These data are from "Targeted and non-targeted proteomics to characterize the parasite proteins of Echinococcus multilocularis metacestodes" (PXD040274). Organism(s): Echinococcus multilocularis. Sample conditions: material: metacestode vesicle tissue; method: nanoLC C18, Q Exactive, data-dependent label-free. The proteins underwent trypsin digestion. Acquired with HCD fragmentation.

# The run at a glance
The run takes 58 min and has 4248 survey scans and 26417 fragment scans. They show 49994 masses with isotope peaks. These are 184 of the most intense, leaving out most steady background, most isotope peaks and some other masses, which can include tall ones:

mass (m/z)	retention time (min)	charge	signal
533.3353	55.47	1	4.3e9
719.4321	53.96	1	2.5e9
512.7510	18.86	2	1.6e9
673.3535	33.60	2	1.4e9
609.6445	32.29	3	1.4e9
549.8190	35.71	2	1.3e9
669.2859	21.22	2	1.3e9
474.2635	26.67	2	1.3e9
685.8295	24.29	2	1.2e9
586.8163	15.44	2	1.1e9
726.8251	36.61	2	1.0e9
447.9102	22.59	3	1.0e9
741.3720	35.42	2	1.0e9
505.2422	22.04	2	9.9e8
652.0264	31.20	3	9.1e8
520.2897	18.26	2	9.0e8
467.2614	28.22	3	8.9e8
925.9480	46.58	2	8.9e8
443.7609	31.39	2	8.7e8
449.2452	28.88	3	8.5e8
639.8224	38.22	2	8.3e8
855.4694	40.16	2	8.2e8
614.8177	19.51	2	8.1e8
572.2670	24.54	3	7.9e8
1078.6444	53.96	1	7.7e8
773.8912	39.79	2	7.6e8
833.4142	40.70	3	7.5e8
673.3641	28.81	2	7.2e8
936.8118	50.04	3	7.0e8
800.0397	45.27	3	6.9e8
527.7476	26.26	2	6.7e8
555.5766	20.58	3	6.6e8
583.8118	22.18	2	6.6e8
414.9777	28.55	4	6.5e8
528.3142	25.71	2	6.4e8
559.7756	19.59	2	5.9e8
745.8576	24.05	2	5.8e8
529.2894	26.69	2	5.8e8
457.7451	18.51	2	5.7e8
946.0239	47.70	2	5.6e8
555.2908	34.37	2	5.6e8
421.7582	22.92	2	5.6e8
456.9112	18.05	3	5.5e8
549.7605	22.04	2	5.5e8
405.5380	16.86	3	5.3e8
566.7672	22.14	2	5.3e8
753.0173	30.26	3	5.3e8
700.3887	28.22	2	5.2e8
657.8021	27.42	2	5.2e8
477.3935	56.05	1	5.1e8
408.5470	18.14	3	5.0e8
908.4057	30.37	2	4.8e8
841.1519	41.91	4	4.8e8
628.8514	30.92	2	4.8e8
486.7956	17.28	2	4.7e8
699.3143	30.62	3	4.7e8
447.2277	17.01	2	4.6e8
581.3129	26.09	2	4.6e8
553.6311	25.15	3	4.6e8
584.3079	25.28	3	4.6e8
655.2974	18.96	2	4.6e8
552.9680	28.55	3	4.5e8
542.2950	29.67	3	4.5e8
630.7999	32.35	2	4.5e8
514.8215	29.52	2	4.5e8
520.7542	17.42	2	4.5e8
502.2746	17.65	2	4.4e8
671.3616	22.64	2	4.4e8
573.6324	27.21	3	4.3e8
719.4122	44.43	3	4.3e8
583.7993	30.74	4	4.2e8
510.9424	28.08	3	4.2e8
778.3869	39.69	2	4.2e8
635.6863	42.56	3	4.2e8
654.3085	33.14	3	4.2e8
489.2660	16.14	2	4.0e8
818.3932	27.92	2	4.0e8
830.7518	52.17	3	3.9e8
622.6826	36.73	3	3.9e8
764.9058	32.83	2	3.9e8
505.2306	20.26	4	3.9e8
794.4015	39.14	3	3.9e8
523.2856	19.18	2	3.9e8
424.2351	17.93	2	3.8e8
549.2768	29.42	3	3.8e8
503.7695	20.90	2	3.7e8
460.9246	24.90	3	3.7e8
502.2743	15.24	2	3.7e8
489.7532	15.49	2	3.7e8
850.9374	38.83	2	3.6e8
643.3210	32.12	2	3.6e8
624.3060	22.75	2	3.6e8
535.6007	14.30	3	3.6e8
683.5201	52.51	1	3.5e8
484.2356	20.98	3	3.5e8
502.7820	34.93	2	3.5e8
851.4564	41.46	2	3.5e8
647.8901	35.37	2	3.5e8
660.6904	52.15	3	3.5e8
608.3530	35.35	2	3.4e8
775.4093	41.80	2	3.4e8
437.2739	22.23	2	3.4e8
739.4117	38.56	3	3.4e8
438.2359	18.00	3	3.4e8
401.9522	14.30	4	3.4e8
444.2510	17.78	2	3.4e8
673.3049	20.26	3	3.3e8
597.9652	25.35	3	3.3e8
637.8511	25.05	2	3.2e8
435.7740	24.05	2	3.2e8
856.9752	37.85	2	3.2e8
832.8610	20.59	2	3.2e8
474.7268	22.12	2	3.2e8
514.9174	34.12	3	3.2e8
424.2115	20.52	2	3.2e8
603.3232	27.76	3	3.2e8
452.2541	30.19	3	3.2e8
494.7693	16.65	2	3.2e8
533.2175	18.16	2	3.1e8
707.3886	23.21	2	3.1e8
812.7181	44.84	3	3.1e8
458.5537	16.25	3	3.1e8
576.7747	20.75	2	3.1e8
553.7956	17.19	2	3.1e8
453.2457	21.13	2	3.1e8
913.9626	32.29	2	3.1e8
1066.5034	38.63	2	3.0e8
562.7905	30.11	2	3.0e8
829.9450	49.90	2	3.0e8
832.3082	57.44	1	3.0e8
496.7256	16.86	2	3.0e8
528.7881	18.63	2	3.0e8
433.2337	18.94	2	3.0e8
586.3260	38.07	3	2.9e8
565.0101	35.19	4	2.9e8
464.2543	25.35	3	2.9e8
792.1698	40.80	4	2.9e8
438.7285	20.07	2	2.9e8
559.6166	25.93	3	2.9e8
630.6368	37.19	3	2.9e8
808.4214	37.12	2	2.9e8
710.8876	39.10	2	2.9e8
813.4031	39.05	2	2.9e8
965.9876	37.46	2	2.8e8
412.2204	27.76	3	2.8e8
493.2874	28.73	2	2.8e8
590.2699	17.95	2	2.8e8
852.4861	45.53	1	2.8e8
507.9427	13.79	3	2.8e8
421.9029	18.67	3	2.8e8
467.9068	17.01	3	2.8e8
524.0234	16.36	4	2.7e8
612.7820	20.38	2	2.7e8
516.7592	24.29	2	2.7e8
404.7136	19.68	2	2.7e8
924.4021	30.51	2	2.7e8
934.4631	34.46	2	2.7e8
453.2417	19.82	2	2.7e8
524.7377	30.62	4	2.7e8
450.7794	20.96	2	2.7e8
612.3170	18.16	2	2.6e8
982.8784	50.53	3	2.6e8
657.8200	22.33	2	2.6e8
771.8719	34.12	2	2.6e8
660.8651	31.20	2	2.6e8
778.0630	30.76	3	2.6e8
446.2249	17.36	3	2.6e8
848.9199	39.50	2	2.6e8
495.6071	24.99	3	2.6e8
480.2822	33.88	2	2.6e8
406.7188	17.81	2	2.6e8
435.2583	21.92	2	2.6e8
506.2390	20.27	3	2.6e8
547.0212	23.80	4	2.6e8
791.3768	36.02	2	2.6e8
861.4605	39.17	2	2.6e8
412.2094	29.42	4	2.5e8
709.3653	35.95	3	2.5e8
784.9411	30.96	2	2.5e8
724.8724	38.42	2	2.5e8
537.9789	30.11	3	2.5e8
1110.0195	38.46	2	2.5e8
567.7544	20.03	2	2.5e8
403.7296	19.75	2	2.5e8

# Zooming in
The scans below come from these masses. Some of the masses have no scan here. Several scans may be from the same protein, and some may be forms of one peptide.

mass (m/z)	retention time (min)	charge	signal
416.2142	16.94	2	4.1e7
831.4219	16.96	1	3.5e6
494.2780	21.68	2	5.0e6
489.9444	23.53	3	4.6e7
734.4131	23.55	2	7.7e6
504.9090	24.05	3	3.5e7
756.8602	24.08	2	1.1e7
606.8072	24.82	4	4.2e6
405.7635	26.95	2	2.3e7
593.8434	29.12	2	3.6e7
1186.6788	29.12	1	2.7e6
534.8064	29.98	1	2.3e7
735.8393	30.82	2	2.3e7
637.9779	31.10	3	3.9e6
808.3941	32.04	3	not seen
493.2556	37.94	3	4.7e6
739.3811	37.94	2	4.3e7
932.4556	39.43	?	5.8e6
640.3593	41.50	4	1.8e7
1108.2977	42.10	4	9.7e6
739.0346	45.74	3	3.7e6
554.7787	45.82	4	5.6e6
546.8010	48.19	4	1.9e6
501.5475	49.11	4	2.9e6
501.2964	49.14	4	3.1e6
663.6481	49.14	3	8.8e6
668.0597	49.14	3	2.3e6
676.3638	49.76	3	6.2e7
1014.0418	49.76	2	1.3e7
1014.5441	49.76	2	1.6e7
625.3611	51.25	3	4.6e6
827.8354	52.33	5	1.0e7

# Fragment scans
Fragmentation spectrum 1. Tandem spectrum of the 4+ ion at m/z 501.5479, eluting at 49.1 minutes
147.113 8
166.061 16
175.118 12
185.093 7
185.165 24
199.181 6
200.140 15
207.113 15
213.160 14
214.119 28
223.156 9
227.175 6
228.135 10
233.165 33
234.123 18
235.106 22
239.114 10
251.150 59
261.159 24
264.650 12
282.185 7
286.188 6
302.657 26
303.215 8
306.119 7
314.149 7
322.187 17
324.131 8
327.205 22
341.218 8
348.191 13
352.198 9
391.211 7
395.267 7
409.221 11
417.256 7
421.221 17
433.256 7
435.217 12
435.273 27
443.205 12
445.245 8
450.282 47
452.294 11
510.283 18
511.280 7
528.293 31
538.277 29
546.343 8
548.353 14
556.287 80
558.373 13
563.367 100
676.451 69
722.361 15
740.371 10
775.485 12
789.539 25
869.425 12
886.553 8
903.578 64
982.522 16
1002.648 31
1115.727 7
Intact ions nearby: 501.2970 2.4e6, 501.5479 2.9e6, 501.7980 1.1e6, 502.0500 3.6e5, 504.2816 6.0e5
Candidate: LHTGFPSFLVNLLIFRK at M+1 (very high, 99%)
Protein: long-chain-fatty-acid--CoA ligase (EmuJ_000376500, A0A068XW80)
Annotated peaks:
  147.113 y1
  185.093 int PS
  185.165 int LV-CO
  199.181 int LL-CO
  200.140 int NL-CO
  207.113 int SF-CO
  213.160 int LV
  214.119 int VN
  223.156 a2
  227.175 int LL
  228.135 int NL
  233.165 int FL-CO
  235.106 int SF
  239.114 int HT
  251.150 b2
  261.159 int FL
  282.185 y4++
  286.188 y2-NH3
  303.215 y2
  327.205 int LVN
  341.218 int NLL
  348.191 int SFL
  352.198 b3
  391.211 b4-H2O
  395.267 y6++
  409.221 b4
  433.256 y3-NH3
  435.217 b8-H2O++
  443.205 int HTGF
  445.245 int PSFL
  450.282 y3
  452.294 y7++
  528.293 a5
  538.277 b5-H2O
  546.343 y4-NH3
  556.287 b5
  558.373 y9++
  563.367 y4
  676.451 y5
  722.361 b7-H2O
  740.371 b7
  789.539 y6
  869.425 b8-H2O
  886.553 y7-NH3
  903.578 y7
  982.522 b9-H2O
  1002.648 y8
  1115.727 y9

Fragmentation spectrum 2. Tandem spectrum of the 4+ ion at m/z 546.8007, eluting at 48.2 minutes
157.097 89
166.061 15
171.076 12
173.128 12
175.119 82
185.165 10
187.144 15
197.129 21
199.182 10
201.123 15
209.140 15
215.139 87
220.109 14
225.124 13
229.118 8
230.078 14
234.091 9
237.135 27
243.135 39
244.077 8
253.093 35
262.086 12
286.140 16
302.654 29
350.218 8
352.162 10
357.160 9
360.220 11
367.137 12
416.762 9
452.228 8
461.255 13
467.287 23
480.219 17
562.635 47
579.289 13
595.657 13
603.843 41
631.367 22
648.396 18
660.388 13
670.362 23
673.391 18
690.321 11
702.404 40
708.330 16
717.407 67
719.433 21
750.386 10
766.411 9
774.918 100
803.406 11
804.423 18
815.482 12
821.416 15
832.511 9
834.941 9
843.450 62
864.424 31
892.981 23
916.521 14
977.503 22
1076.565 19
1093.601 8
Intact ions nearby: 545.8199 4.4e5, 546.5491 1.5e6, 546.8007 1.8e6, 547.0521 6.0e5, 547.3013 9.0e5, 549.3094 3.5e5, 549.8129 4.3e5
Candidate: GVEIVHDNIIC(cam)TIAGLFRR at M+1 (very high, 99%)
Protein: long-chain-fatty-acid--CoA ligase (EmuJ_000376500, A0A068XW80)
Annotated peaks:
  157.097 b2
  175.119 y1
  187.144 int TI-CO
  197.129 int TI-H2O
  201.123 int VE-CO
  209.140 int VH-CO
  215.139 int TI
  225.124 int EI-H2O
  229.118 int VE
  230.078 int DN
  234.091 int C(cam)T-CO
  237.135 int VH
  243.135 int EI
  244.077 int C(cam)T-H2O
  253.093 int HD
  262.086 int C(cam)T
  286.140 b3
  350.218 int IVH
  352.162 int VHD
  360.220 y6++
  367.137 int HDN
  416.762 y7++
  461.255 y3-NH3
  467.287 y8++
  480.219 int HDNI
  562.635 y14+++
  595.657 y15+++
  603.843 y10++
  631.367 y5-NH3
  648.396 y5
  660.388 y11++
  670.362 b18+++
  702.404 y6-NH3
  717.407 y12++
  719.433 y6
  750.386 b7
  766.411 y13-NH3++
  774.918 y13++
  815.482 y7-NH3
  832.511 y7
  834.941 y14-NH3++
  843.450 y14++
  864.424 b8
  892.981 y15++
  977.503 b9
  1076.565 y9-NH3
  1093.601 y9

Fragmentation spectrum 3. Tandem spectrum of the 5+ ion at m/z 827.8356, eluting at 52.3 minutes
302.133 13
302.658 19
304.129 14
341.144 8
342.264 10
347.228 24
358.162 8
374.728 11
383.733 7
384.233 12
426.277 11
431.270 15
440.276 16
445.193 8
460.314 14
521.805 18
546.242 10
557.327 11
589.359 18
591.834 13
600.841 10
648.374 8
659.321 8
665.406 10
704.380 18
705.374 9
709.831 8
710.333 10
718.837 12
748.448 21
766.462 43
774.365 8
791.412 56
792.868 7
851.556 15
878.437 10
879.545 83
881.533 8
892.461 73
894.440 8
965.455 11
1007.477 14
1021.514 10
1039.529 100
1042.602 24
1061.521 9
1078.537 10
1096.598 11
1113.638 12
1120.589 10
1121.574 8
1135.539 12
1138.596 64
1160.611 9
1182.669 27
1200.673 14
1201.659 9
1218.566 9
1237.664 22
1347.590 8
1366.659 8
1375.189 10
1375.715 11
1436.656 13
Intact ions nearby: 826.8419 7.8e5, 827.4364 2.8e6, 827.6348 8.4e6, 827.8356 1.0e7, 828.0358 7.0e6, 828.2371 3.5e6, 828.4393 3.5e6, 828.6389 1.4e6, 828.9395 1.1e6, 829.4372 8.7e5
Candidate: INRPIATLYASLGDDAIVHGLEQTEAFVVFTSDELLSK at M+2 (high, 90%)
Protein: long-chain-fatty-acid--CoA ligase (EmuJ_000376500, A0A068XW80)
Annotated peaks:
  302.133 int TEA
  347.228 y3
  358.162 int DEL
  374.728 b7-H2O++
  383.733 b7++
  384.233 b3
  431.270 b8-H2O++
  440.276 b8++
  445.193 int SDEL
  460.314 y4
  521.805 b9++
  557.327 b10++
  589.359 y5
  591.834 b11-H2O++
  600.841 b11++
  648.374 b6-NH3
  665.406 b6
  704.380 y6
  748.448 b7-H2O
  766.462 b7
  791.412 y7
  879.545 b8
  892.461 y8
  1021.514 y9-H2O
  1039.529 y9
  1042.602 b9
  1096.598 b10-NH3
  1113.638 b10
  1120.589 y10-H2O
  1121.574 y10-NH3
  1138.596 y10
  1160.611 b22++
  1182.669 b11-H2O
  1200.673 b11
  1237.664 y11
  1375.189 b26++

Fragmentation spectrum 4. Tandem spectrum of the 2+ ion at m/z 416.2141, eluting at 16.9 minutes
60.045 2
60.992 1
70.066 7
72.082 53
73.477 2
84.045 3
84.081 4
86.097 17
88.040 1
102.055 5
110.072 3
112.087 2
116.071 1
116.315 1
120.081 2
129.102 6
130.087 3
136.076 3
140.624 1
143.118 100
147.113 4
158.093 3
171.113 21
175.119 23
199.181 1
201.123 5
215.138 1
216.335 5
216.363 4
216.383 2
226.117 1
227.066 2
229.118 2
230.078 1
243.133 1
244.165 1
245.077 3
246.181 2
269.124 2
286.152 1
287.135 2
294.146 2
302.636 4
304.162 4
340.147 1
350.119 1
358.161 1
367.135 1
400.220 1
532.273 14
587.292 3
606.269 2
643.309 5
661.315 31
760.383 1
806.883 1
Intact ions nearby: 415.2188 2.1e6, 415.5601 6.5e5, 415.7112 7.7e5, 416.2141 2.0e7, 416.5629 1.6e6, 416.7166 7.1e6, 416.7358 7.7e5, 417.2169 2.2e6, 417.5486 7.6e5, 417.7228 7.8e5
Candidate: AVEDLER (very high, 99%)
Protein: long-chain-fatty-acid--CoA ligase (EmuJ_000376500, A0A068XW80)
Annotated peaks:
  72.082 V immonium
  84.045 E-H2O immonium
  86.097 L/I immonium
  88.040 D immonium
  102.055 E immonium
  112.087 R-NH3 immonium
  143.118 a2
  158.093 y1-NH3
  171.113 b2
  175.119 y1
  201.123 int VE-CO
  215.138 int LE-CO
  227.066 int ED-H2O
  229.118 int VE
  243.133 int LE
  245.077 int ED
  286.152 y2-H2O
  287.135 y2-NH3
  304.162 y2
  358.161 int EDL
  400.220 y3-NH3
  532.273 y4
  643.309 y5-H2O
  661.315 y5
  760.383 y6

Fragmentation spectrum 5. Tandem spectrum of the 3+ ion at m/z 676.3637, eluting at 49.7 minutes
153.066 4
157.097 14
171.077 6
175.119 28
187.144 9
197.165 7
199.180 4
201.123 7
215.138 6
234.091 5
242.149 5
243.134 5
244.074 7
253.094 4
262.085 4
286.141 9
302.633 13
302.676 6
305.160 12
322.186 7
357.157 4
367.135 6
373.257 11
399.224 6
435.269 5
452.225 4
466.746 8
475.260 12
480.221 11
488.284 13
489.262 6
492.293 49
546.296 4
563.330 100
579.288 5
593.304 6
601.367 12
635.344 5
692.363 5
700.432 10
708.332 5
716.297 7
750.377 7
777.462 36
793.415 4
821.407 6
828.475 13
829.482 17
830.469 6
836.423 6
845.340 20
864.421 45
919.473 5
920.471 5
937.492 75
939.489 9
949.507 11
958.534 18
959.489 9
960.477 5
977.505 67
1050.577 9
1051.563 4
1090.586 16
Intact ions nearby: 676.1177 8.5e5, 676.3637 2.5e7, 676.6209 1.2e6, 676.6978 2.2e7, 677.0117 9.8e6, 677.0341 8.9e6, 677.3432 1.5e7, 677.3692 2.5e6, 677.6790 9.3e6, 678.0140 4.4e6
Candidate: GVEIVHDNIIC(cam)TIAGLFR (very high, 99%)
Protein: long-chain-fatty-acid--CoA ligase (EmuJ_000376500, A0A068XW80)
Annotated peaks:
  157.097 b2
  175.119 y1
  187.144 int TI-CO
  215.138 int TI
  234.091 int C(cam)T-CO
  242.149 int IAG
  243.134 int EI
  244.074 int C(cam)T-H2O
  253.094 int HD
  262.085 int C(cam)T
  286.141 b3
  305.160 y2-NH3
  322.186 y2
  367.135 int HDN
  399.224 b4
  435.269 y3
  480.221 int HDNI
  492.293 y4
  563.330 y5
  750.377 b7
  777.462 y7
  836.423 a8
  864.421 b8
  920.471 y8-NH3
  937.492 y8
  949.507 a9
  959.489 b9-H2O
  960.477 b9-NH3
  977.505 b9
  1050.577 y9
  1090.586 b10

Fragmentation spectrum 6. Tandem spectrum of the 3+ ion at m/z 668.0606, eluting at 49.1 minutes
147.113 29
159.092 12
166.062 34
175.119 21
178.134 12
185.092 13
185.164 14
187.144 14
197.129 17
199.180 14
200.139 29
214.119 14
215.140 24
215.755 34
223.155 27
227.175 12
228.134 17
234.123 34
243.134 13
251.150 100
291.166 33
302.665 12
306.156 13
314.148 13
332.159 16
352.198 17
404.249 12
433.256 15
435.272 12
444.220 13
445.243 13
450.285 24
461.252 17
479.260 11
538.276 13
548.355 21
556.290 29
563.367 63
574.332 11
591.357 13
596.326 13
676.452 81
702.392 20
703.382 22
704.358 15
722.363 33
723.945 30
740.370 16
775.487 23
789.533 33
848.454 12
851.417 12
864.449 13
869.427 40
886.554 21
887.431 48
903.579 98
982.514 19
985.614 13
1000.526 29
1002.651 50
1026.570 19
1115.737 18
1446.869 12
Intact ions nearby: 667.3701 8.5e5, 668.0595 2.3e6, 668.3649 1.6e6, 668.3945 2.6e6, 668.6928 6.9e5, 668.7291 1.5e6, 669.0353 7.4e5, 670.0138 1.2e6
Candidate: LHTGFPSFLVNLLIFRK (very high, 99%)
Protein: long-chain-fatty-acid--CoA ligase (EmuJ_000376500, A0A068XW80)
Annotated peaks:
  147.113 y1
  185.092 int PS
  199.180 int LL-CO
  200.139 int NL-CO
  214.119 int VN
  223.155 a2
  227.175 int LL
  228.134 int NL
  251.150 b2
  314.148 int FPS-H2O
  332.159 int FPS
  352.198 b3
  433.256 y3-NH3
  444.220 b8++
  445.243 int PSFL
  450.285 y3
  538.276 b5-H2O
  556.290 b5
  563.367 y4
  676.452 y5
  722.363 b7-H2O
  723.945 y12++
  740.370 b7
  789.533 y6
  869.427 b8-H2O
  886.554 y7-NH3
  887.431 b8
  903.579 y7
  982.514 b9-H2O
  985.614 y8-NH3
  1000.526 b9
  1002.651 y8
  1115.737 y9
  1446.869 y12

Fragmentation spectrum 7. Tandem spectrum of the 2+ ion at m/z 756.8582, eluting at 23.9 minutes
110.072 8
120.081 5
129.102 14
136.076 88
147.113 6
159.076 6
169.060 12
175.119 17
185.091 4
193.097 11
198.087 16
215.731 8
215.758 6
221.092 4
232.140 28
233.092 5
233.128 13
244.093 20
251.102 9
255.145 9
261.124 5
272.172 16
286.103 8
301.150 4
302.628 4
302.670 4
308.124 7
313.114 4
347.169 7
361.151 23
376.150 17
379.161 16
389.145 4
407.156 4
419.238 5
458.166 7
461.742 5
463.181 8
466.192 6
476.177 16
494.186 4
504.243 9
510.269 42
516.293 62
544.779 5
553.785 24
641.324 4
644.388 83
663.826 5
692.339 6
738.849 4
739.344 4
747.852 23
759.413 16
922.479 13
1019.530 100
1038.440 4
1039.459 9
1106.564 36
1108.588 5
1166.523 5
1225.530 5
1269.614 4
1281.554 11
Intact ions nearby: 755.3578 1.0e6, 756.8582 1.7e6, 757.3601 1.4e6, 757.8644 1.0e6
Candidate: EGGYSPYDKPFPR (very high, 99%)
Protein: long-chain-fatty-acid--CoA ligase (EmuJ_000376500, A0A068XW80)
Annotated peaks:
  120.081 F immonium
  136.076 Y immonium
  159.076 a2
  169.060 b2-H2O
  175.119 y1
  185.091 int SP
  193.097 int GY-CO
  221.092 int GY
  233.092 int YS-H2O
  233.128 int PY-CO
  244.093 b3
  251.102 int YS
  255.145 y2-NH3
  261.124 int PY
  272.172 y2
  308.124 int GYS
  376.150 int PYD
  379.161 a4
  389.145 b4-H2O
  407.156 b4
  419.238 y3
  461.742 y7++
  463.181 int SPYD
  466.192 a5
  476.177 b5-H2O
  494.186 b5
  504.243 int PYDK
  510.269 y8++
  516.293 y4
  544.779 y9-H2O++
  553.785 y9++
  644.388 y5
  663.826 y11++
  692.339 y12++
  747.852 p-H2O++
  759.413 y6
  922.479 y7
  1019.530 y8
  1106.564 y9
  1269.614 y10

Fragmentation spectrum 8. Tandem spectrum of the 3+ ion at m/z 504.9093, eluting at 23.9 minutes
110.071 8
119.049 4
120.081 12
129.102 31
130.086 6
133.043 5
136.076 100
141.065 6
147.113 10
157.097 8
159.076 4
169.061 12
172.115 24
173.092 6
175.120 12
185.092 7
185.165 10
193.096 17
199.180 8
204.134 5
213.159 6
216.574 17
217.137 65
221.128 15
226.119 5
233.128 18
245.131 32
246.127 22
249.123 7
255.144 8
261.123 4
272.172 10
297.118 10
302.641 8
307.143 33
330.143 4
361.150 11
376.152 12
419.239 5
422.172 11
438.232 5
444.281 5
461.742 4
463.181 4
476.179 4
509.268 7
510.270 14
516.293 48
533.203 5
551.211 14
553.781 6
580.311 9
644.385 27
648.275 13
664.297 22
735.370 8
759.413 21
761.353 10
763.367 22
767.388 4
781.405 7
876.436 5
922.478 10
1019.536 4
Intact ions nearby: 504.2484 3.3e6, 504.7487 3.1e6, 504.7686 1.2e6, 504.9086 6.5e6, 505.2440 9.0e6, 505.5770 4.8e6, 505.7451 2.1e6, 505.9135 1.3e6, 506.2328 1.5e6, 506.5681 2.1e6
The same neutral mass as scan 7, at another charge and at about the same time. Recurring here: that scan's y4, y5, y6, y7, y7++, y8, y8++ and y9++.
Candidate: EGGYSPYDKPFPR (very high, 99%)
Protein: long-chain-fatty-acid--CoA ligase (EmuJ_000376500, A0A068XW80)
Annotated peaks:
  120.081 F immonium
  136.076 Y immonium
  159.076 a2
  169.061 b2-H2O
  175.120 y1
  255.144 y2-NH3
  272.172 y2
  376.152 int PYD
  419.239 y3
  461.742 y7++
  463.181 int SPYD
  476.179 b5-H2O
  510.270 y8++
  516.293 y4
  553.781 y9++
  644.385 y5
  759.413 y6
  922.478 y7
  1019.536 y8

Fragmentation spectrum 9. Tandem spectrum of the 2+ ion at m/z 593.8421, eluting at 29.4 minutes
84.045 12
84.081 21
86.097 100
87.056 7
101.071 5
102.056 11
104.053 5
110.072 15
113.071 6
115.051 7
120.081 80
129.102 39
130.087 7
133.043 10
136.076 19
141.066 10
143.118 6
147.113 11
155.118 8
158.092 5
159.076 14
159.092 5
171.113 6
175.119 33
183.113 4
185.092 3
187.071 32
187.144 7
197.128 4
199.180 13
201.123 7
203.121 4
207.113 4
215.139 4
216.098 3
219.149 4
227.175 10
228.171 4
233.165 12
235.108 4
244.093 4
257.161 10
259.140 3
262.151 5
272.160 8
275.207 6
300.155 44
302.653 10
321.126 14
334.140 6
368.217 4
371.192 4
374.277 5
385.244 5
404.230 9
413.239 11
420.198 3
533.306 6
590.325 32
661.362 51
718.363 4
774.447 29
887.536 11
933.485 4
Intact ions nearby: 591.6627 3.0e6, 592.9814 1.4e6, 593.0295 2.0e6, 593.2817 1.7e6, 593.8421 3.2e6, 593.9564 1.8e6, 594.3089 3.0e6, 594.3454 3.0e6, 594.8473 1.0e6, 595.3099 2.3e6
Candidate: GEILIAGGSITR (very high, 99%)
Protein: long-chain-fatty-acid--CoA ligase (EmuJ_000376500, A0A068XW80)
Annotated peaks:
  84.045 E-H2O immonium
  86.097 L/I immonium
  87.056 int GG-CO
  102.056 E immonium
  115.051 int GG
  158.092 y1-NH3
  159.076 a2
  175.119 y1
  183.113 int SI-H2O
  187.071 b2
  187.144 int IT-CO
  197.128 int IT-H2O
  199.180 int IL-CO
  201.123 int SI
  215.139 int IT
  227.175 int IL
  259.140 y2-NH3
  272.160 a3
  300.155 b3
  385.244 a4
  413.239 b4
  533.306 y5
  590.325 y6
  661.362 y7
  774.447 y8
  887.536 y9

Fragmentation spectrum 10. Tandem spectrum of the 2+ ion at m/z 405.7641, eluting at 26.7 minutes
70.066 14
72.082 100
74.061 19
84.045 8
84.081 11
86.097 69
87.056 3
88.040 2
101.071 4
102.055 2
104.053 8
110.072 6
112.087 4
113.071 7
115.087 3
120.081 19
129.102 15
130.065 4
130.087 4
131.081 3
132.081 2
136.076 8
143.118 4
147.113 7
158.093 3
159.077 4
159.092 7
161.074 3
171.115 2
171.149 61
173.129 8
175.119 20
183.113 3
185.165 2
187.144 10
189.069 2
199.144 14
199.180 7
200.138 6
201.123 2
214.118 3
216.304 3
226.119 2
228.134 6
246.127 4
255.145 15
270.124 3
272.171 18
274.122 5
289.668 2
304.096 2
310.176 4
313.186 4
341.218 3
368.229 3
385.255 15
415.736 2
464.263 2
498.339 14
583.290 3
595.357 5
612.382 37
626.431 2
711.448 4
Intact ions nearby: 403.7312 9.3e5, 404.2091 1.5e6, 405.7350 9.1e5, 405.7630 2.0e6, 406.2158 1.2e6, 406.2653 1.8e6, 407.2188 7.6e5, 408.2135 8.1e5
Candidate: VVNLLPR (very high, 99%)
Protein: long-chain-fatty-acid--CoA ligase (EmuJ_000376500, A0A068XW80)
Annotated peaks:
  70.066 P immonium
  72.082 V immonium
  86.097 L/I immonium
  87.056 N immonium
  112.087 R-NH3 immonium
  158.093 y1-NH3
  171.149 a2
  175.119 y1
  199.144 b2
  200.138 int NL-CO
  214.118 int VN
  228.134 int NL
  255.145 y2-NH3
  272.171 y2
  313.186 b3
  341.218 int NLL
  368.229 y3-NH3
  385.255 y3
  498.339 y4
  595.357 y5-NH3
  612.382 y5
  711.448 y6

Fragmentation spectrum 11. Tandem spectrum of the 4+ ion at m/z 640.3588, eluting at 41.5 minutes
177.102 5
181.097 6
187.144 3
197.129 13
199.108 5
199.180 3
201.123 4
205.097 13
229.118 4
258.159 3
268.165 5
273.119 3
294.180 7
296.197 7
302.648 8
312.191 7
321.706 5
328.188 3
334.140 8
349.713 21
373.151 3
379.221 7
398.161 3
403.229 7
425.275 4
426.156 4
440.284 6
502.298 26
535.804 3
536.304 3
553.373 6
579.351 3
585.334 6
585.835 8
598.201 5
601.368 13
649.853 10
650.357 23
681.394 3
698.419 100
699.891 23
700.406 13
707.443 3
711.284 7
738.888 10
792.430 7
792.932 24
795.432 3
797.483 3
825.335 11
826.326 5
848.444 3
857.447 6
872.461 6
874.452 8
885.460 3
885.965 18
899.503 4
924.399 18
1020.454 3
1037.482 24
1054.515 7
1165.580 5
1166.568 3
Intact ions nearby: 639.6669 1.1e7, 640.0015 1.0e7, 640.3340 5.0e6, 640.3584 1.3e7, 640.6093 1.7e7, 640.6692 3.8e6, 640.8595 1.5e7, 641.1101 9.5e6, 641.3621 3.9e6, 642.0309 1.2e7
Candidate: GAC(cam)HGDINVLKPTLLATVPVVLDR (very high, 99%)
Protein: long-chain-fatty-acid--CoA ligase (EmuJ_000376500, A0A068XW80)
Annotated peaks:
  181.097 int PT-H2O
  197.129 int VP
  199.108 int PT
  201.123 int TV
  229.118 int DI
  273.119 y2-NH3
  294.180 int PTL-H2O
  296.197 int VPV
  312.191 int PTL
  328.188 int VLD
  349.713 y6++
  398.161 a4
  403.229 y3
  425.275 int PTLL
  426.156 b4
  440.284 int INVL
  502.298 y4
  598.201 b6
  601.368 y5
  681.394 y6-NH3
  698.419 y6
  711.284 b7
  738.888 b14++
  795.432 b15++
  797.483 y7
  825.335 b8
  872.461 b17-H2O++
  924.399 b9
  1020.454 b10-NH3
  1037.482 b10
  1165.580 b11

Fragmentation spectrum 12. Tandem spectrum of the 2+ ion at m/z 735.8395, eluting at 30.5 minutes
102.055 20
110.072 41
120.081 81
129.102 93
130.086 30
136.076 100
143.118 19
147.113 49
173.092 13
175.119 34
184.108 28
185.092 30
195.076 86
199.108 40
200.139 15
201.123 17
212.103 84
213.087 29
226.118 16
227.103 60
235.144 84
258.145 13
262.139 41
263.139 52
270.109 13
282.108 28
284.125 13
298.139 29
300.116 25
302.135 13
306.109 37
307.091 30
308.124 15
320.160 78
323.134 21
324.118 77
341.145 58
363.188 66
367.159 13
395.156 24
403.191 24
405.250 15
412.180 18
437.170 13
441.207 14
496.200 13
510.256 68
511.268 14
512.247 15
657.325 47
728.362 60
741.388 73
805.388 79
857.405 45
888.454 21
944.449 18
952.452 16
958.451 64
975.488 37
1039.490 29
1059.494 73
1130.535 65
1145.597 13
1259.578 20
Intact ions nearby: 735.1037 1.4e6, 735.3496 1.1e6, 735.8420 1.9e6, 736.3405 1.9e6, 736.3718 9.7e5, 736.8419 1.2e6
Candidate: NPEATTEAFFTDK (very high, 99%)
Protein: long-chain-fatty-acid--CoA ligase (EmuJ_000376500, A0A068XW80)
Annotated peaks:
  102.055 E immonium
  120.081 F immonium
  129.102 y1-H2O
  130.086 y1-NH3
  147.113 y1
  173.092 int AT
  184.108 a2
  195.076 b2-NH3
  199.108 int PE-CO
  212.103 b2
  227.103 int PE
  262.139 y2
  284.125 int EAT-H2O
  298.139 int PEA
  302.135 int EAT
  323.134 b3-H2O
  324.118 b3-NH3
  341.145 b3
  363.188 y3
  395.156 b4-NH3
  412.180 b4
  496.200 b5-NH3
  510.256 y4
  657.325 y5
  728.362 y6
  857.405 y7
  958.451 y8
  1059.494 y9
  1130.535 y10
  1259.578 y11

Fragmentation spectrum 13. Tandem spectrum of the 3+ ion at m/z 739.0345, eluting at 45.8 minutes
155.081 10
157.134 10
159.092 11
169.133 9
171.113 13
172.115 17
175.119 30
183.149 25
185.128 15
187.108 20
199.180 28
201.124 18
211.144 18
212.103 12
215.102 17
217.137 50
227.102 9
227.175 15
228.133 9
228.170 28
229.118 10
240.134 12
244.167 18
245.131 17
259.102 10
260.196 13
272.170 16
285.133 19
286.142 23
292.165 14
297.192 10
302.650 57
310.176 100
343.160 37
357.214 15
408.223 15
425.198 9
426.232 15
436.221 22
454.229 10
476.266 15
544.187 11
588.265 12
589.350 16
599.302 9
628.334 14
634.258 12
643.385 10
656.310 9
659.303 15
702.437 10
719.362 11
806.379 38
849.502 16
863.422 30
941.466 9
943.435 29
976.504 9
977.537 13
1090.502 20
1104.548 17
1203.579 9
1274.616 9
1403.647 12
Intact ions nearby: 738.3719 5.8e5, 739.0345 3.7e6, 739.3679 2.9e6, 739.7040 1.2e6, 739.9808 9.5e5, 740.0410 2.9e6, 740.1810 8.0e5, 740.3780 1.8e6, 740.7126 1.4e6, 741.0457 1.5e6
Candidate: VKEGGPLMEAIFHFAYDYK (very high, 99%)
Protein: long-chain-fatty-acid--CoA ligase (EmuJ_000376500, A0A068XW80)
Annotated peaks:
  211.144 b2-NH3
  212.103 int GGP
  228.170 b2
  292.165 y2-H2O
  310.176 y2
  357.214 b3
  425.198 y3
  454.229 b5-NH3
  588.265 y4
  628.334 b12-NH3++
  659.303 y5
  806.379 y6
  941.466 b9
  943.435 y7
  1090.502 y8
  1203.579 y9
  1274.616 y10
  1403.647 y11

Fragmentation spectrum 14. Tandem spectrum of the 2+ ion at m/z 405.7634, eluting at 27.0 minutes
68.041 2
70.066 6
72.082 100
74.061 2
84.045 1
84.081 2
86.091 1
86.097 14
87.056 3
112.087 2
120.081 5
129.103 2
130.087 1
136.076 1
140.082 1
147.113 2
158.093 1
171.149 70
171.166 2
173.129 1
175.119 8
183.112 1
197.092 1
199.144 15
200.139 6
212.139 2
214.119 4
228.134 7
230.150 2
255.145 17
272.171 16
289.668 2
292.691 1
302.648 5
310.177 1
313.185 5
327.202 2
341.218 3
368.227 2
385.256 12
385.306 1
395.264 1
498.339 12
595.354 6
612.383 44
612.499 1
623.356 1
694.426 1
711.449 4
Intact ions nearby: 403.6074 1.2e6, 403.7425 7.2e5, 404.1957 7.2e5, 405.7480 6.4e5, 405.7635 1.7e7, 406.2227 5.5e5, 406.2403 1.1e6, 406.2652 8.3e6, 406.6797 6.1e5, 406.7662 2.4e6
The same precursor as scan 10 and at about the same time. Recurring here: that scan's b2, b3, y1, y2, y3, y4, y5 and y6.
Candidate: VVNLLPR (very high, 99%)
Protein: long-chain-fatty-acid--CoA ligase (EmuJ_000376500, A0A068XW80)
Annotated peaks:
  70.066 P immonium
  72.082 V immonium
  86.097 L/I immonium
  87.056 N immonium
  112.087 R-NH3 immonium
  158.093 y1-NH3
  171.149 a2
  175.119 y1
  199.144 b2
  200.139 int NL-CO
  214.119 int VN
  228.134 int NL
  255.145 y2-NH3
  272.171 y2
  313.185 b3
  327.202 int VNL
  341.218 int NLL
  368.227 y3-NH3
  385.256 y3
  498.339 y4
  595.354 y5-NH3
  612.383 y5
  694.426 y6-NH3
  711.449 y6

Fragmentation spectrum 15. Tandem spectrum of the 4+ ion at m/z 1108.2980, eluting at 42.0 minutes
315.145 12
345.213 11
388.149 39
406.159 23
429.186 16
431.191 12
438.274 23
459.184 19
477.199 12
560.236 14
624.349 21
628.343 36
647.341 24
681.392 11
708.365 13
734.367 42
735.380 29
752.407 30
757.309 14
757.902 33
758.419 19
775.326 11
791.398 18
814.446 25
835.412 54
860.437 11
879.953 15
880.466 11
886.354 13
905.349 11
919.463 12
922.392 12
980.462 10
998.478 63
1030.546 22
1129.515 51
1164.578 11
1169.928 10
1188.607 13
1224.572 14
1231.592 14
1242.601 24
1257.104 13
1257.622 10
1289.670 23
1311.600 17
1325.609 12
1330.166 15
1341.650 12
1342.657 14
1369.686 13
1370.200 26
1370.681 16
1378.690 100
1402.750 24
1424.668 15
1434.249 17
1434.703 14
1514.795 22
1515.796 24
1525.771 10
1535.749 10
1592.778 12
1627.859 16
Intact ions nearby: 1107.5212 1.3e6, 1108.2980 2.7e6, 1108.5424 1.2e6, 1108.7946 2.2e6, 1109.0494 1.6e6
Candidate: EEFATNTEPLINWQPPAEERPKPNDLAVIMYTSGSTGTPK at M+1 (high, 90%)
Protein: long-chain-fatty-acid--CoA ligase (EmuJ_000376500, A0A068XW80)
Annotated peaks:
  315.145 int WQ
  345.213 y3
  388.149 b3-H2O
  406.159 b3
  429.186 int NWQ
  459.184 b4-H2O
  477.199 b4
  560.236 b5-H2O
  624.349 int PLINW
  647.341 y7
  734.367 y8
  752.407 int PLINWQ
  775.326 b7-H2O
  835.412 y9
  905.349 b8-NH3
  919.463 y26+++
  922.392 b8
  980.462 y10-H2O
  998.478 y10
  1129.515 y11
  1169.928 y32+++
  1224.572 y12-H2O
  1242.601 y12
  1330.166 y25++
  1341.650 y13
  1342.657 y13 isotope
  1369.686 y26-H2O++
  1370.200 y26-NH3++
  1378.690 y26++
  1525.771 y15
  1535.749 y28++
  1592.778 y29++

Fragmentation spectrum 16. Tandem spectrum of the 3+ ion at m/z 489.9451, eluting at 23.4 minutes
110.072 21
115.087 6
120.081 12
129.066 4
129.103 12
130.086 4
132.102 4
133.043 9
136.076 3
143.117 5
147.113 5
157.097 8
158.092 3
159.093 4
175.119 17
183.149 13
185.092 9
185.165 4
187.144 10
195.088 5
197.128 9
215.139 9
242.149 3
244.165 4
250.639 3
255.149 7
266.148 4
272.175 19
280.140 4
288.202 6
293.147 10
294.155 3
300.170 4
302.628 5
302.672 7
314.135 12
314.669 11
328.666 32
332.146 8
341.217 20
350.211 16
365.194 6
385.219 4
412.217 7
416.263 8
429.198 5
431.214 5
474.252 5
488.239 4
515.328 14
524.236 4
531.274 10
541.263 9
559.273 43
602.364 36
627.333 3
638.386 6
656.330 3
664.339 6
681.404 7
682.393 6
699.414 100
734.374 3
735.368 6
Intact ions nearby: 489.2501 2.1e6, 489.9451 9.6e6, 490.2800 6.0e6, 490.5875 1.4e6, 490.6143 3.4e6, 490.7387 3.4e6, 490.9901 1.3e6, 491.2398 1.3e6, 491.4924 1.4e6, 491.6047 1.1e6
Candidate: GHHVGAPIPSVQIR (very high, 99%)
Protein: long-chain-fatty-acid--CoA ligase (EmuJ_000376500, A0A068XW80)
Annotated peaks:
  110.072 H immonium
  129.066 int GA
  129.103 int VG-CO
  157.097 int VG
  158.092 y1-NH3
  175.119 y1
  185.092 int PS
  195.088 b2
  242.149 int QI
  280.140 b6++
  288.202 y2
  294.155 int HVG
  314.135 b3-H2O
  328.666 b7++
  332.146 b3
  341.217 int VQI
  350.211 y6++
  365.194 int HVGA
  412.217 int PSVQ
  416.263 y3
  431.214 b4
  488.239 b5
  515.328 y4
  541.263 b6-H2O
  559.273 b6
  602.364 y5
  656.330 b7
  681.404 y6-H2O
  682.393 y6-NH3
  699.414 y6

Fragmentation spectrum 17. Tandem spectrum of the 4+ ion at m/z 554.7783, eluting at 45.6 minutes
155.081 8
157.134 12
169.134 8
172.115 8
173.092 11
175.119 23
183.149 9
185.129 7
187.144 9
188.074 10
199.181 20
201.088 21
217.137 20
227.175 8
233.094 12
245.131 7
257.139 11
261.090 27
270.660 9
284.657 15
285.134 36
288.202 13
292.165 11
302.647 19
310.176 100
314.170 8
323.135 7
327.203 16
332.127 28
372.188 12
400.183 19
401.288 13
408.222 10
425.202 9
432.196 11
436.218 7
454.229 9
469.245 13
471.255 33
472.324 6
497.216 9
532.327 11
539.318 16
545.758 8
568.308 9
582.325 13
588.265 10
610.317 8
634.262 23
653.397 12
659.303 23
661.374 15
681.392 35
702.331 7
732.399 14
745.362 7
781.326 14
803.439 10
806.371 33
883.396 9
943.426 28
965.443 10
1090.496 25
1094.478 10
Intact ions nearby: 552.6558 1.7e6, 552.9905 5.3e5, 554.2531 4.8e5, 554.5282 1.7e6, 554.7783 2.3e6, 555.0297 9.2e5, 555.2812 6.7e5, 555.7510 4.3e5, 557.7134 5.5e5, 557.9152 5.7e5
Candidate: VKEGGPLMEAIFHFAYDYK at M+1 (very high, 99%)
Protein: long-chain-fatty-acid--CoA ligase (EmuJ_000376500, A0A068XW80)
Annotated peaks:
  284.657 b6++
  292.165 y2-H2O
  310.176 y2
  314.170 int EAI
  332.127 int MEA
  372.188 int KEGG
  425.202 y3
  454.229 b5-NH3
  471.255 b5
  545.758 y8++
  568.308 b6
  588.265 y4
  653.397 a7
  659.303 y5
  681.392 b7
  702.331 y11++
  806.371 y6
  943.426 y7
  1090.496 y8

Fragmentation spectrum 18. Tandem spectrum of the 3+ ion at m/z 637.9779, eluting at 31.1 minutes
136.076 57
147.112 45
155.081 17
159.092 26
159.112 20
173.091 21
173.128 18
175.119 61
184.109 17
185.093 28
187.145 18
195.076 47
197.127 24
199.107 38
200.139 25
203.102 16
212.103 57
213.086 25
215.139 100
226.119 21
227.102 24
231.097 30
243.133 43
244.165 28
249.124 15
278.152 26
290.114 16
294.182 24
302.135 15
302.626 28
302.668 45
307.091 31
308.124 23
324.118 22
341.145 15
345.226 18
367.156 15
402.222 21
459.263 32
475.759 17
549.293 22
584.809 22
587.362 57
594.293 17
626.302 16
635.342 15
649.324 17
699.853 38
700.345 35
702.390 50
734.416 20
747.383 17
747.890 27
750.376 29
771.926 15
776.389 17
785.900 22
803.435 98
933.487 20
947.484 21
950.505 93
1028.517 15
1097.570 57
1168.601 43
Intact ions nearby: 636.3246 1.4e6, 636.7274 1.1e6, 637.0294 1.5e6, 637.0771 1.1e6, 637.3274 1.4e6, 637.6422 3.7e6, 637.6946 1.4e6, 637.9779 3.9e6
Candidate: NPEATTEAFFTDKNGLR at M+1 (very high, 98%)
Protein: long-chain-fatty-acid--CoA ligase (EmuJ_000376500, A0A068XW80)
Annotated peaks:
  155.081 int AT-H2O
  173.091 int AT
  175.119 y1
  184.109 a2
  185.093 int TT-H2O
  195.076 b2-NH3
  199.107 int PE-CO
  203.102 int TT
  212.103 b2
  213.086 int TE-H2O
  227.102 int PE
  231.097 int TE
  249.124 int FT
  294.182 y5++
  302.135 int EAT
  324.118 b3-NH3
  341.145 b3
  345.226 y3
  402.222 y7++
  459.263 y4
  475.759 y8++
  549.293 y9++
  584.809 y10++
  587.362 y5
  649.324 y11++
  699.853 y12++
  702.390 y6
  750.376 y13++
  785.900 y14++
  803.435 y7
  933.487 y8-NH3
  950.505 y8
  1097.570 y9
  1168.601 y10

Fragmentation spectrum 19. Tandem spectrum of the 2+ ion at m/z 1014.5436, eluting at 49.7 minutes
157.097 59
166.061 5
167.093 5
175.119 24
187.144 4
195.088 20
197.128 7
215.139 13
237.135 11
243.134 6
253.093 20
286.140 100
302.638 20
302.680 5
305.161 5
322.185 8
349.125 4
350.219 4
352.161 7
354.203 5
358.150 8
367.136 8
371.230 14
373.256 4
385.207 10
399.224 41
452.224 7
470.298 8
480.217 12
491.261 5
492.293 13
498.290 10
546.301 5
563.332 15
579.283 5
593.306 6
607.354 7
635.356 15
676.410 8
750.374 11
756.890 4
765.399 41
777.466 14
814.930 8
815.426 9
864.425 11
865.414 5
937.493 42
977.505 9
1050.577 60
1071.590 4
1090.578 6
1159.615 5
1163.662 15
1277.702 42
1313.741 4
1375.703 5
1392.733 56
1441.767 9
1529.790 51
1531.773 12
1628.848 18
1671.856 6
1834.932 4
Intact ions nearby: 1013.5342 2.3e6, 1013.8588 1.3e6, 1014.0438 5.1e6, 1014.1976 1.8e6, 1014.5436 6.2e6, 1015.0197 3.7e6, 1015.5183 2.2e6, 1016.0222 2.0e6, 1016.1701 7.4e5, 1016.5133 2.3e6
Candidate: GVEIVHDNIIC(cam)TIAGLFR at M+1 (very high, 99%)
Protein: long-chain-fatty-acid--CoA ligase (EmuJ_000376500, A0A068XW80)
Annotated peaks:
  157.097 b2
  175.119 y1
  187.144 int TI-CO
  197.128 int TI-H2O
  215.139 int TI
  237.135 int VH
  243.134 int EI
  253.093 int HD
  286.140 b3
  305.161 y2-NH3
  322.185 y2
  350.219 int IVH
  352.161 int VHD
  367.136 int HDN
  371.230 a4
  399.224 b4
  470.298 a5
  480.217 int HDNI
  492.293 y4
  498.290 b5
  546.301 y5-NH3
  563.332 y5
  607.354 a6
  635.356 b6
  676.410 y6
  750.374 b7
  756.890 y13-NH3++
  765.399 y13++
  777.466 y7
  814.930 y14++
  815.426 y14++ isotope
  864.425 b8
  937.493 y8
  977.505 b9
  1050.577 y9
  1090.578 b10
  1163.662 y10
  1277.702 y11
  1375.703 y12-NH3
  1392.733 y12
  1529.790 y13
  1628.848 y14
  1834.932 b17-H2O

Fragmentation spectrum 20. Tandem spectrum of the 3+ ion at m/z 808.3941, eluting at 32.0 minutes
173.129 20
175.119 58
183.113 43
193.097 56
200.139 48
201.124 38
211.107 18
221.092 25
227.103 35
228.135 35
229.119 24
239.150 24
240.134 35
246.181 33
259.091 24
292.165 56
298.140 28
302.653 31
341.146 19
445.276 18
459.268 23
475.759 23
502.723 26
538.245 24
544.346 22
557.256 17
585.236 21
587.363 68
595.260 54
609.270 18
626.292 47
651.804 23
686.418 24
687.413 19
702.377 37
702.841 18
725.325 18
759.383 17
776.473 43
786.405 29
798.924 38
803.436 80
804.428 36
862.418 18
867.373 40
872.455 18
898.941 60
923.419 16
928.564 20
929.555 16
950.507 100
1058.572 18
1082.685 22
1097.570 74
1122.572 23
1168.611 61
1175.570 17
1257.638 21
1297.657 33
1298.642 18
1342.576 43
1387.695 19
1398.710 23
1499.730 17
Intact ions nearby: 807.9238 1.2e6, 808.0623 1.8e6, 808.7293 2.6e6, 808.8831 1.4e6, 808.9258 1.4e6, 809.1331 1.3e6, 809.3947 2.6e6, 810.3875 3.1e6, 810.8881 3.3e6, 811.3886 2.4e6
Candidate: GYYKNPEATTEAFFTDKNGLR at M+1 (very high, 99%)
Protein: long-chain-fatty-acid--CoA ligase (EmuJ_000376500, A0A068XW80)
Annotated peaks:
  175.119 y1
  193.097 a2
  221.092 b2
  227.103 int PE
  292.165 int YK
  298.140 int PEA
  341.146 int NPE
  459.268 y4
  475.759 y8++
  587.363 y5
  609.270 b5-NH3
  626.292 b5
  786.405 y7-NH3
  803.436 y7
  898.941 y16++
  923.419 b8
  950.507 y8
  1097.570 y9
  1168.611 y10
  1297.657 y11
  1398.710 y12
  1499.730 y13

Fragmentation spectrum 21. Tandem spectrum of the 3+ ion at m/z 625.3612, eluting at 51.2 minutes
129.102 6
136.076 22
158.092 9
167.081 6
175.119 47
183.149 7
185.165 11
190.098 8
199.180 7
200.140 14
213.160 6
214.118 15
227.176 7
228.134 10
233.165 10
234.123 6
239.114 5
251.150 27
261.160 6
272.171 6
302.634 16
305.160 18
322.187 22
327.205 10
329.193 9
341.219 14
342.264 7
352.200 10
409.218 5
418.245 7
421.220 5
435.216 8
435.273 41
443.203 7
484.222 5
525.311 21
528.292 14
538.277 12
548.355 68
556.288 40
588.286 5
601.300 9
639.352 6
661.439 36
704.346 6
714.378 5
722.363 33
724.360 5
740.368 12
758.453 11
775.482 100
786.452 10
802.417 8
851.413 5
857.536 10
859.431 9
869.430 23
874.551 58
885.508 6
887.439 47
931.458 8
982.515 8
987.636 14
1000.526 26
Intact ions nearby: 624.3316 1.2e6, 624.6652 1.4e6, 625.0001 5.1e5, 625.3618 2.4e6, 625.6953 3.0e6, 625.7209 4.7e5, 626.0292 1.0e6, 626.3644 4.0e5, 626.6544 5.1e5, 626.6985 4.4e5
Relative to scan 6, this peptide measures about 128.10 Da lighter. The peaks in common include scan 6's b2, b3, b5, b7, b8 and b9. Moved by the same mass: that scan's y3 to 322.187 (y2 here), y4 to 435.273 (y3 here), y5 to 548.355 (y4 here), y6 to 661.439 (y5 here), y7 to 775.482 (y6 here).
Candidate: LHTGFPSFLVNLLIFR (very high, 99%)
Protein: long-chain-fatty-acid--CoA ligase (EmuJ_000376500, A0A068XW80)
Annotated peaks:
  158.092 y1-NH3
  175.119 y1
  185.165 int LV-CO
  199.180 int LL-CO
  200.140 int NL-CO
  213.160 int LV
  214.118 int VN
  227.176 int LL
  228.134 int NL
  233.165 int FL-CO
  239.114 int HT
  251.150 b2
  261.160 int FL
  305.160 y2-NH3
  322.187 y2
  327.205 int LVN
  341.219 int NLL
  352.200 b3
  409.218 b4
  418.245 y3-NH3
  435.216 b8-H2O++
  435.273 y3
  443.203 int HTGF
  528.292 a5
  538.277 b5-H2O
  548.355 y4
  556.288 b5
  661.439 y5
  722.363 b7-H2O
  740.368 b7
  758.453 y6-NH3
  775.482 y6
  869.430 b8-H2O
  874.551 y7
  887.439 b8
  982.515 b9-H2O
  987.636 y8
  1000.526 b9

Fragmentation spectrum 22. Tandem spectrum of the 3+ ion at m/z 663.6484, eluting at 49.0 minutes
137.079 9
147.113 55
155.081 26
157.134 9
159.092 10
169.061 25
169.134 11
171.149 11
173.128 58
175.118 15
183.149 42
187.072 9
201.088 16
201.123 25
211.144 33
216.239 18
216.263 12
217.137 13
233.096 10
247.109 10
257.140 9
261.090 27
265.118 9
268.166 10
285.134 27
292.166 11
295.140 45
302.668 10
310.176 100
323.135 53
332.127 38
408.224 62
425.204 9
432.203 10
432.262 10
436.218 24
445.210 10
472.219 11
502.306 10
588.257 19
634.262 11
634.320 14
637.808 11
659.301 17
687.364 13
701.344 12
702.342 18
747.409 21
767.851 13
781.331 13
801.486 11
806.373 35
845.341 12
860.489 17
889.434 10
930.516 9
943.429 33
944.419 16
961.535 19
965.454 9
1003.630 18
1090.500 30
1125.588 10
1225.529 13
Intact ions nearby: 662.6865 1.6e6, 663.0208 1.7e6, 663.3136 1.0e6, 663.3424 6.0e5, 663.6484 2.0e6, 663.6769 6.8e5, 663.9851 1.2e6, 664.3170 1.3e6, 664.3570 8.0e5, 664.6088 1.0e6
Candidate: EGGPLMEAIFHFAYDYK at M+1 (very high, 99%)
Protein: long-chain-fatty-acid--CoA ligase (EmuJ_000376500, A0A068XW80)
Annotated peaks:
  147.113 y1
  169.061 b2-H2O
  187.072 b2
  268.166 int GPL
  292.166 y2-H2O
  310.176 y2
  323.135 b4-H2O
  332.127 int MEA
  425.204 y3
  432.203 int FHF
  436.218 b5-H2O
  445.210 int LMEA
  472.219 y7++
  637.808 y10++
  659.301 y5
  702.342 y11++
  767.851 y12++
  806.373 y6
  943.429 y7
  1090.500 y8

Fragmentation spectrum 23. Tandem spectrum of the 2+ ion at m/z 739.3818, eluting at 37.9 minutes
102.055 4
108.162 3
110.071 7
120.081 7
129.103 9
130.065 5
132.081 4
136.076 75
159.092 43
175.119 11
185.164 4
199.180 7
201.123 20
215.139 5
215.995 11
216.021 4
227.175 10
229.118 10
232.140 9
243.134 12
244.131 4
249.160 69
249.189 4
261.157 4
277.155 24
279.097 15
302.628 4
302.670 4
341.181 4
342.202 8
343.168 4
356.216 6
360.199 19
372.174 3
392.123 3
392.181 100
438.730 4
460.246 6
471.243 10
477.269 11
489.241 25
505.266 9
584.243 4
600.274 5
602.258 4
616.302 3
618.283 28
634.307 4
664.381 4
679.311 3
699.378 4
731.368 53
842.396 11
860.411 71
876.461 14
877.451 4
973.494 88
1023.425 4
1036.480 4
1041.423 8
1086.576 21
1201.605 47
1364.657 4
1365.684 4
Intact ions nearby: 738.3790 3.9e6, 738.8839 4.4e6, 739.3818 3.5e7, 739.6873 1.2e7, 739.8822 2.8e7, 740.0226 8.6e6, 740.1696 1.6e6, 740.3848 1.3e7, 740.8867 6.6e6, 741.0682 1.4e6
Candidate: LYDILELEEQGR (very high, 99%)
Protein: long-chain-fatty-acid--CoA ligase (EmuJ_000376500, A0A068XW80)
Annotated peaks:
  102.055 E immonium
  136.076 Y immonium
  175.119 y1
  199.180 int IL-CO
  201.123 int DI-CO
  215.139 int LE-CO
  227.175 int IL
  229.118 int DI
  232.140 y2
  243.134 int LE
  249.160 a2
  277.155 b2
  279.097 int YD
  342.202 int DIL
  343.168 y3-NH3
  356.216 int ILE
  360.199 y3
  372.174 int ELE
  392.181 b3
  471.243 int DILE
  477.269 a4
  489.241 y4
  505.266 b4
  600.274 y5-H2O
  618.283 y5
  731.368 y6
  842.396 y7-H2O
  860.411 y7
  973.494 y8
  1086.576 y9
  1201.605 y10
  1364.657 y11

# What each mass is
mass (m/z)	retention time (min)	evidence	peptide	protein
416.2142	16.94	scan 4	AVEDLER	long-chain-fatty-acid--CoA ligase (A0A068XW80)
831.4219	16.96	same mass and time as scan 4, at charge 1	AVEDLER	long-chain-fatty-acid--CoA ligase (A0A068XW80)
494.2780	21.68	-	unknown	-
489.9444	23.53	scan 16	GHHVGAPIPSVQIR	long-chain-fatty-acid--CoA ligase (A0A068XW80)
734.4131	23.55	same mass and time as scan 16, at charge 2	GHHVGAPIPSVQIR	long-chain-fatty-acid--CoA ligase (A0A068XW80)
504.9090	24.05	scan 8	EGGYSPYDKPFPR	long-chain-fatty-acid--CoA ligase (A0A068XW80)
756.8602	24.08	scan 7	EGGYSPYDKPFPR	long-chain-fatty-acid--CoA ligase (A0A068XW80)
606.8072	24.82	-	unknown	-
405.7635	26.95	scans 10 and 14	VVNLLPR	long-chain-fatty-acid--CoA ligase (A0A068XW80)
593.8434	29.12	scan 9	GEILIAGGSITR	long-chain-fatty-acid--CoA ligase (A0A068XW80)
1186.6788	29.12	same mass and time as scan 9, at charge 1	GEILIAGGSITR	long-chain-fatty-acid--CoA ligase (A0A068XW80)
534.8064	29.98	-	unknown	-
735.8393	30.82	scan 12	NPEATTEAFFTDK	long-chain-fatty-acid--CoA ligase (A0A068XW80)
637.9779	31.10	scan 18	NPEATTEAFFTDKNGLR at M+1	long-chain-fatty-acid--CoA ligase (A0A068XW80)
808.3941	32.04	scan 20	GYYKNPEATTEAFFTDKNGLR at M+1	long-chain-fatty-acid--CoA ligase (A0A068XW80)
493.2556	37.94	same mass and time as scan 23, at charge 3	LYDILELEEQGR	long-chain-fatty-acid--CoA ligase (A0A068XW80)
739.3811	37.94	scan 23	LYDILELEEQGR	long-chain-fatty-acid--CoA ligase (A0A068XW80)
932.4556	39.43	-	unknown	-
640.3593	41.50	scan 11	GAC(cam)HGDINVLKPTLLATVPVVLDR	long-chain-fatty-acid--CoA ligase (A0A068XW80)
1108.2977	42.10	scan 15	EEFATNTEPLINWQPPAEERPKPNDLAVIMYTSGSTGTPK at M+1	long-chain-fatty-acid--CoA ligase (A0A068XW80)
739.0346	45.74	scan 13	VKEGGPLMEAIFHFAYDYK	long-chain-fatty-acid--CoA ligase (A0A068XW80)
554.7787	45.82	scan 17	VKEGGPLMEAIFHFAYDYK at M+1	long-chain-fatty-acid--CoA ligase (A0A068XW80)
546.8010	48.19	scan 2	GVEIVHDNIIC(cam)TIAGLFRR at M+1	long-chain-fatty-acid--CoA ligase (A0A068XW80)
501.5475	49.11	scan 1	LHTGFPSFLVNLLIFRK at M+1	long-chain-fatty-acid--CoA ligase (A0A068XW80)
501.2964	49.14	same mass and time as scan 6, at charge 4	LHTGFPSFLVNLLIFRK	long-chain-fatty-acid--CoA ligase (A0A068XW80)
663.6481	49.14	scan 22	EGGPLMEAIFHFAYDYK at M+1	long-chain-fatty-acid--CoA ligase (A0A068XW80)
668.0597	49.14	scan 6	LHTGFPSFLVNLLIFRK	long-chain-fatty-acid--CoA ligase (A0A068XW80)
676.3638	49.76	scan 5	GVEIVHDNIIC(cam)TIAGLFR	long-chain-fatty-acid--CoA ligase (A0A068XW80)
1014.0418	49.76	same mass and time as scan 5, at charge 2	GVEIVHDNIIC(cam)TIAGLFR	long-chain-fatty-acid--CoA ligase (A0A068XW80)
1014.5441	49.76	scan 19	GVEIVHDNIIC(cam)TIAGLFR at M+1	long-chain-fatty-acid--CoA ligase (A0A068XW80)
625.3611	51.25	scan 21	LHTGFPSFLVNLLIFR	long-chain-fatty-acid--CoA ligase (A0A068XW80)
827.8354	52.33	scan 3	INRPIATLYASLGDDAIVHGLEQTEAFVVFTSDELLSK at M+2	long-chain-fatty-acid--CoA ligase (A0A068XW80)

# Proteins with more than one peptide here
- Scans 1, 2, 3, 4, 5, 6, 7, 8, 9, 10, 11, 12, 13, 14, 15, 16, 17, 18, 19, 20, 21, 22 and 23: 18 peptides of long-chain-fatty-acid--CoA ligase (EmuJ_000376500, A0A068XW80). These scans cover residues 199-243, 265-271, 293-304, 309-367, 421-444, 453-471, 475-491, 548-561 and 567-612 of its 797 residues.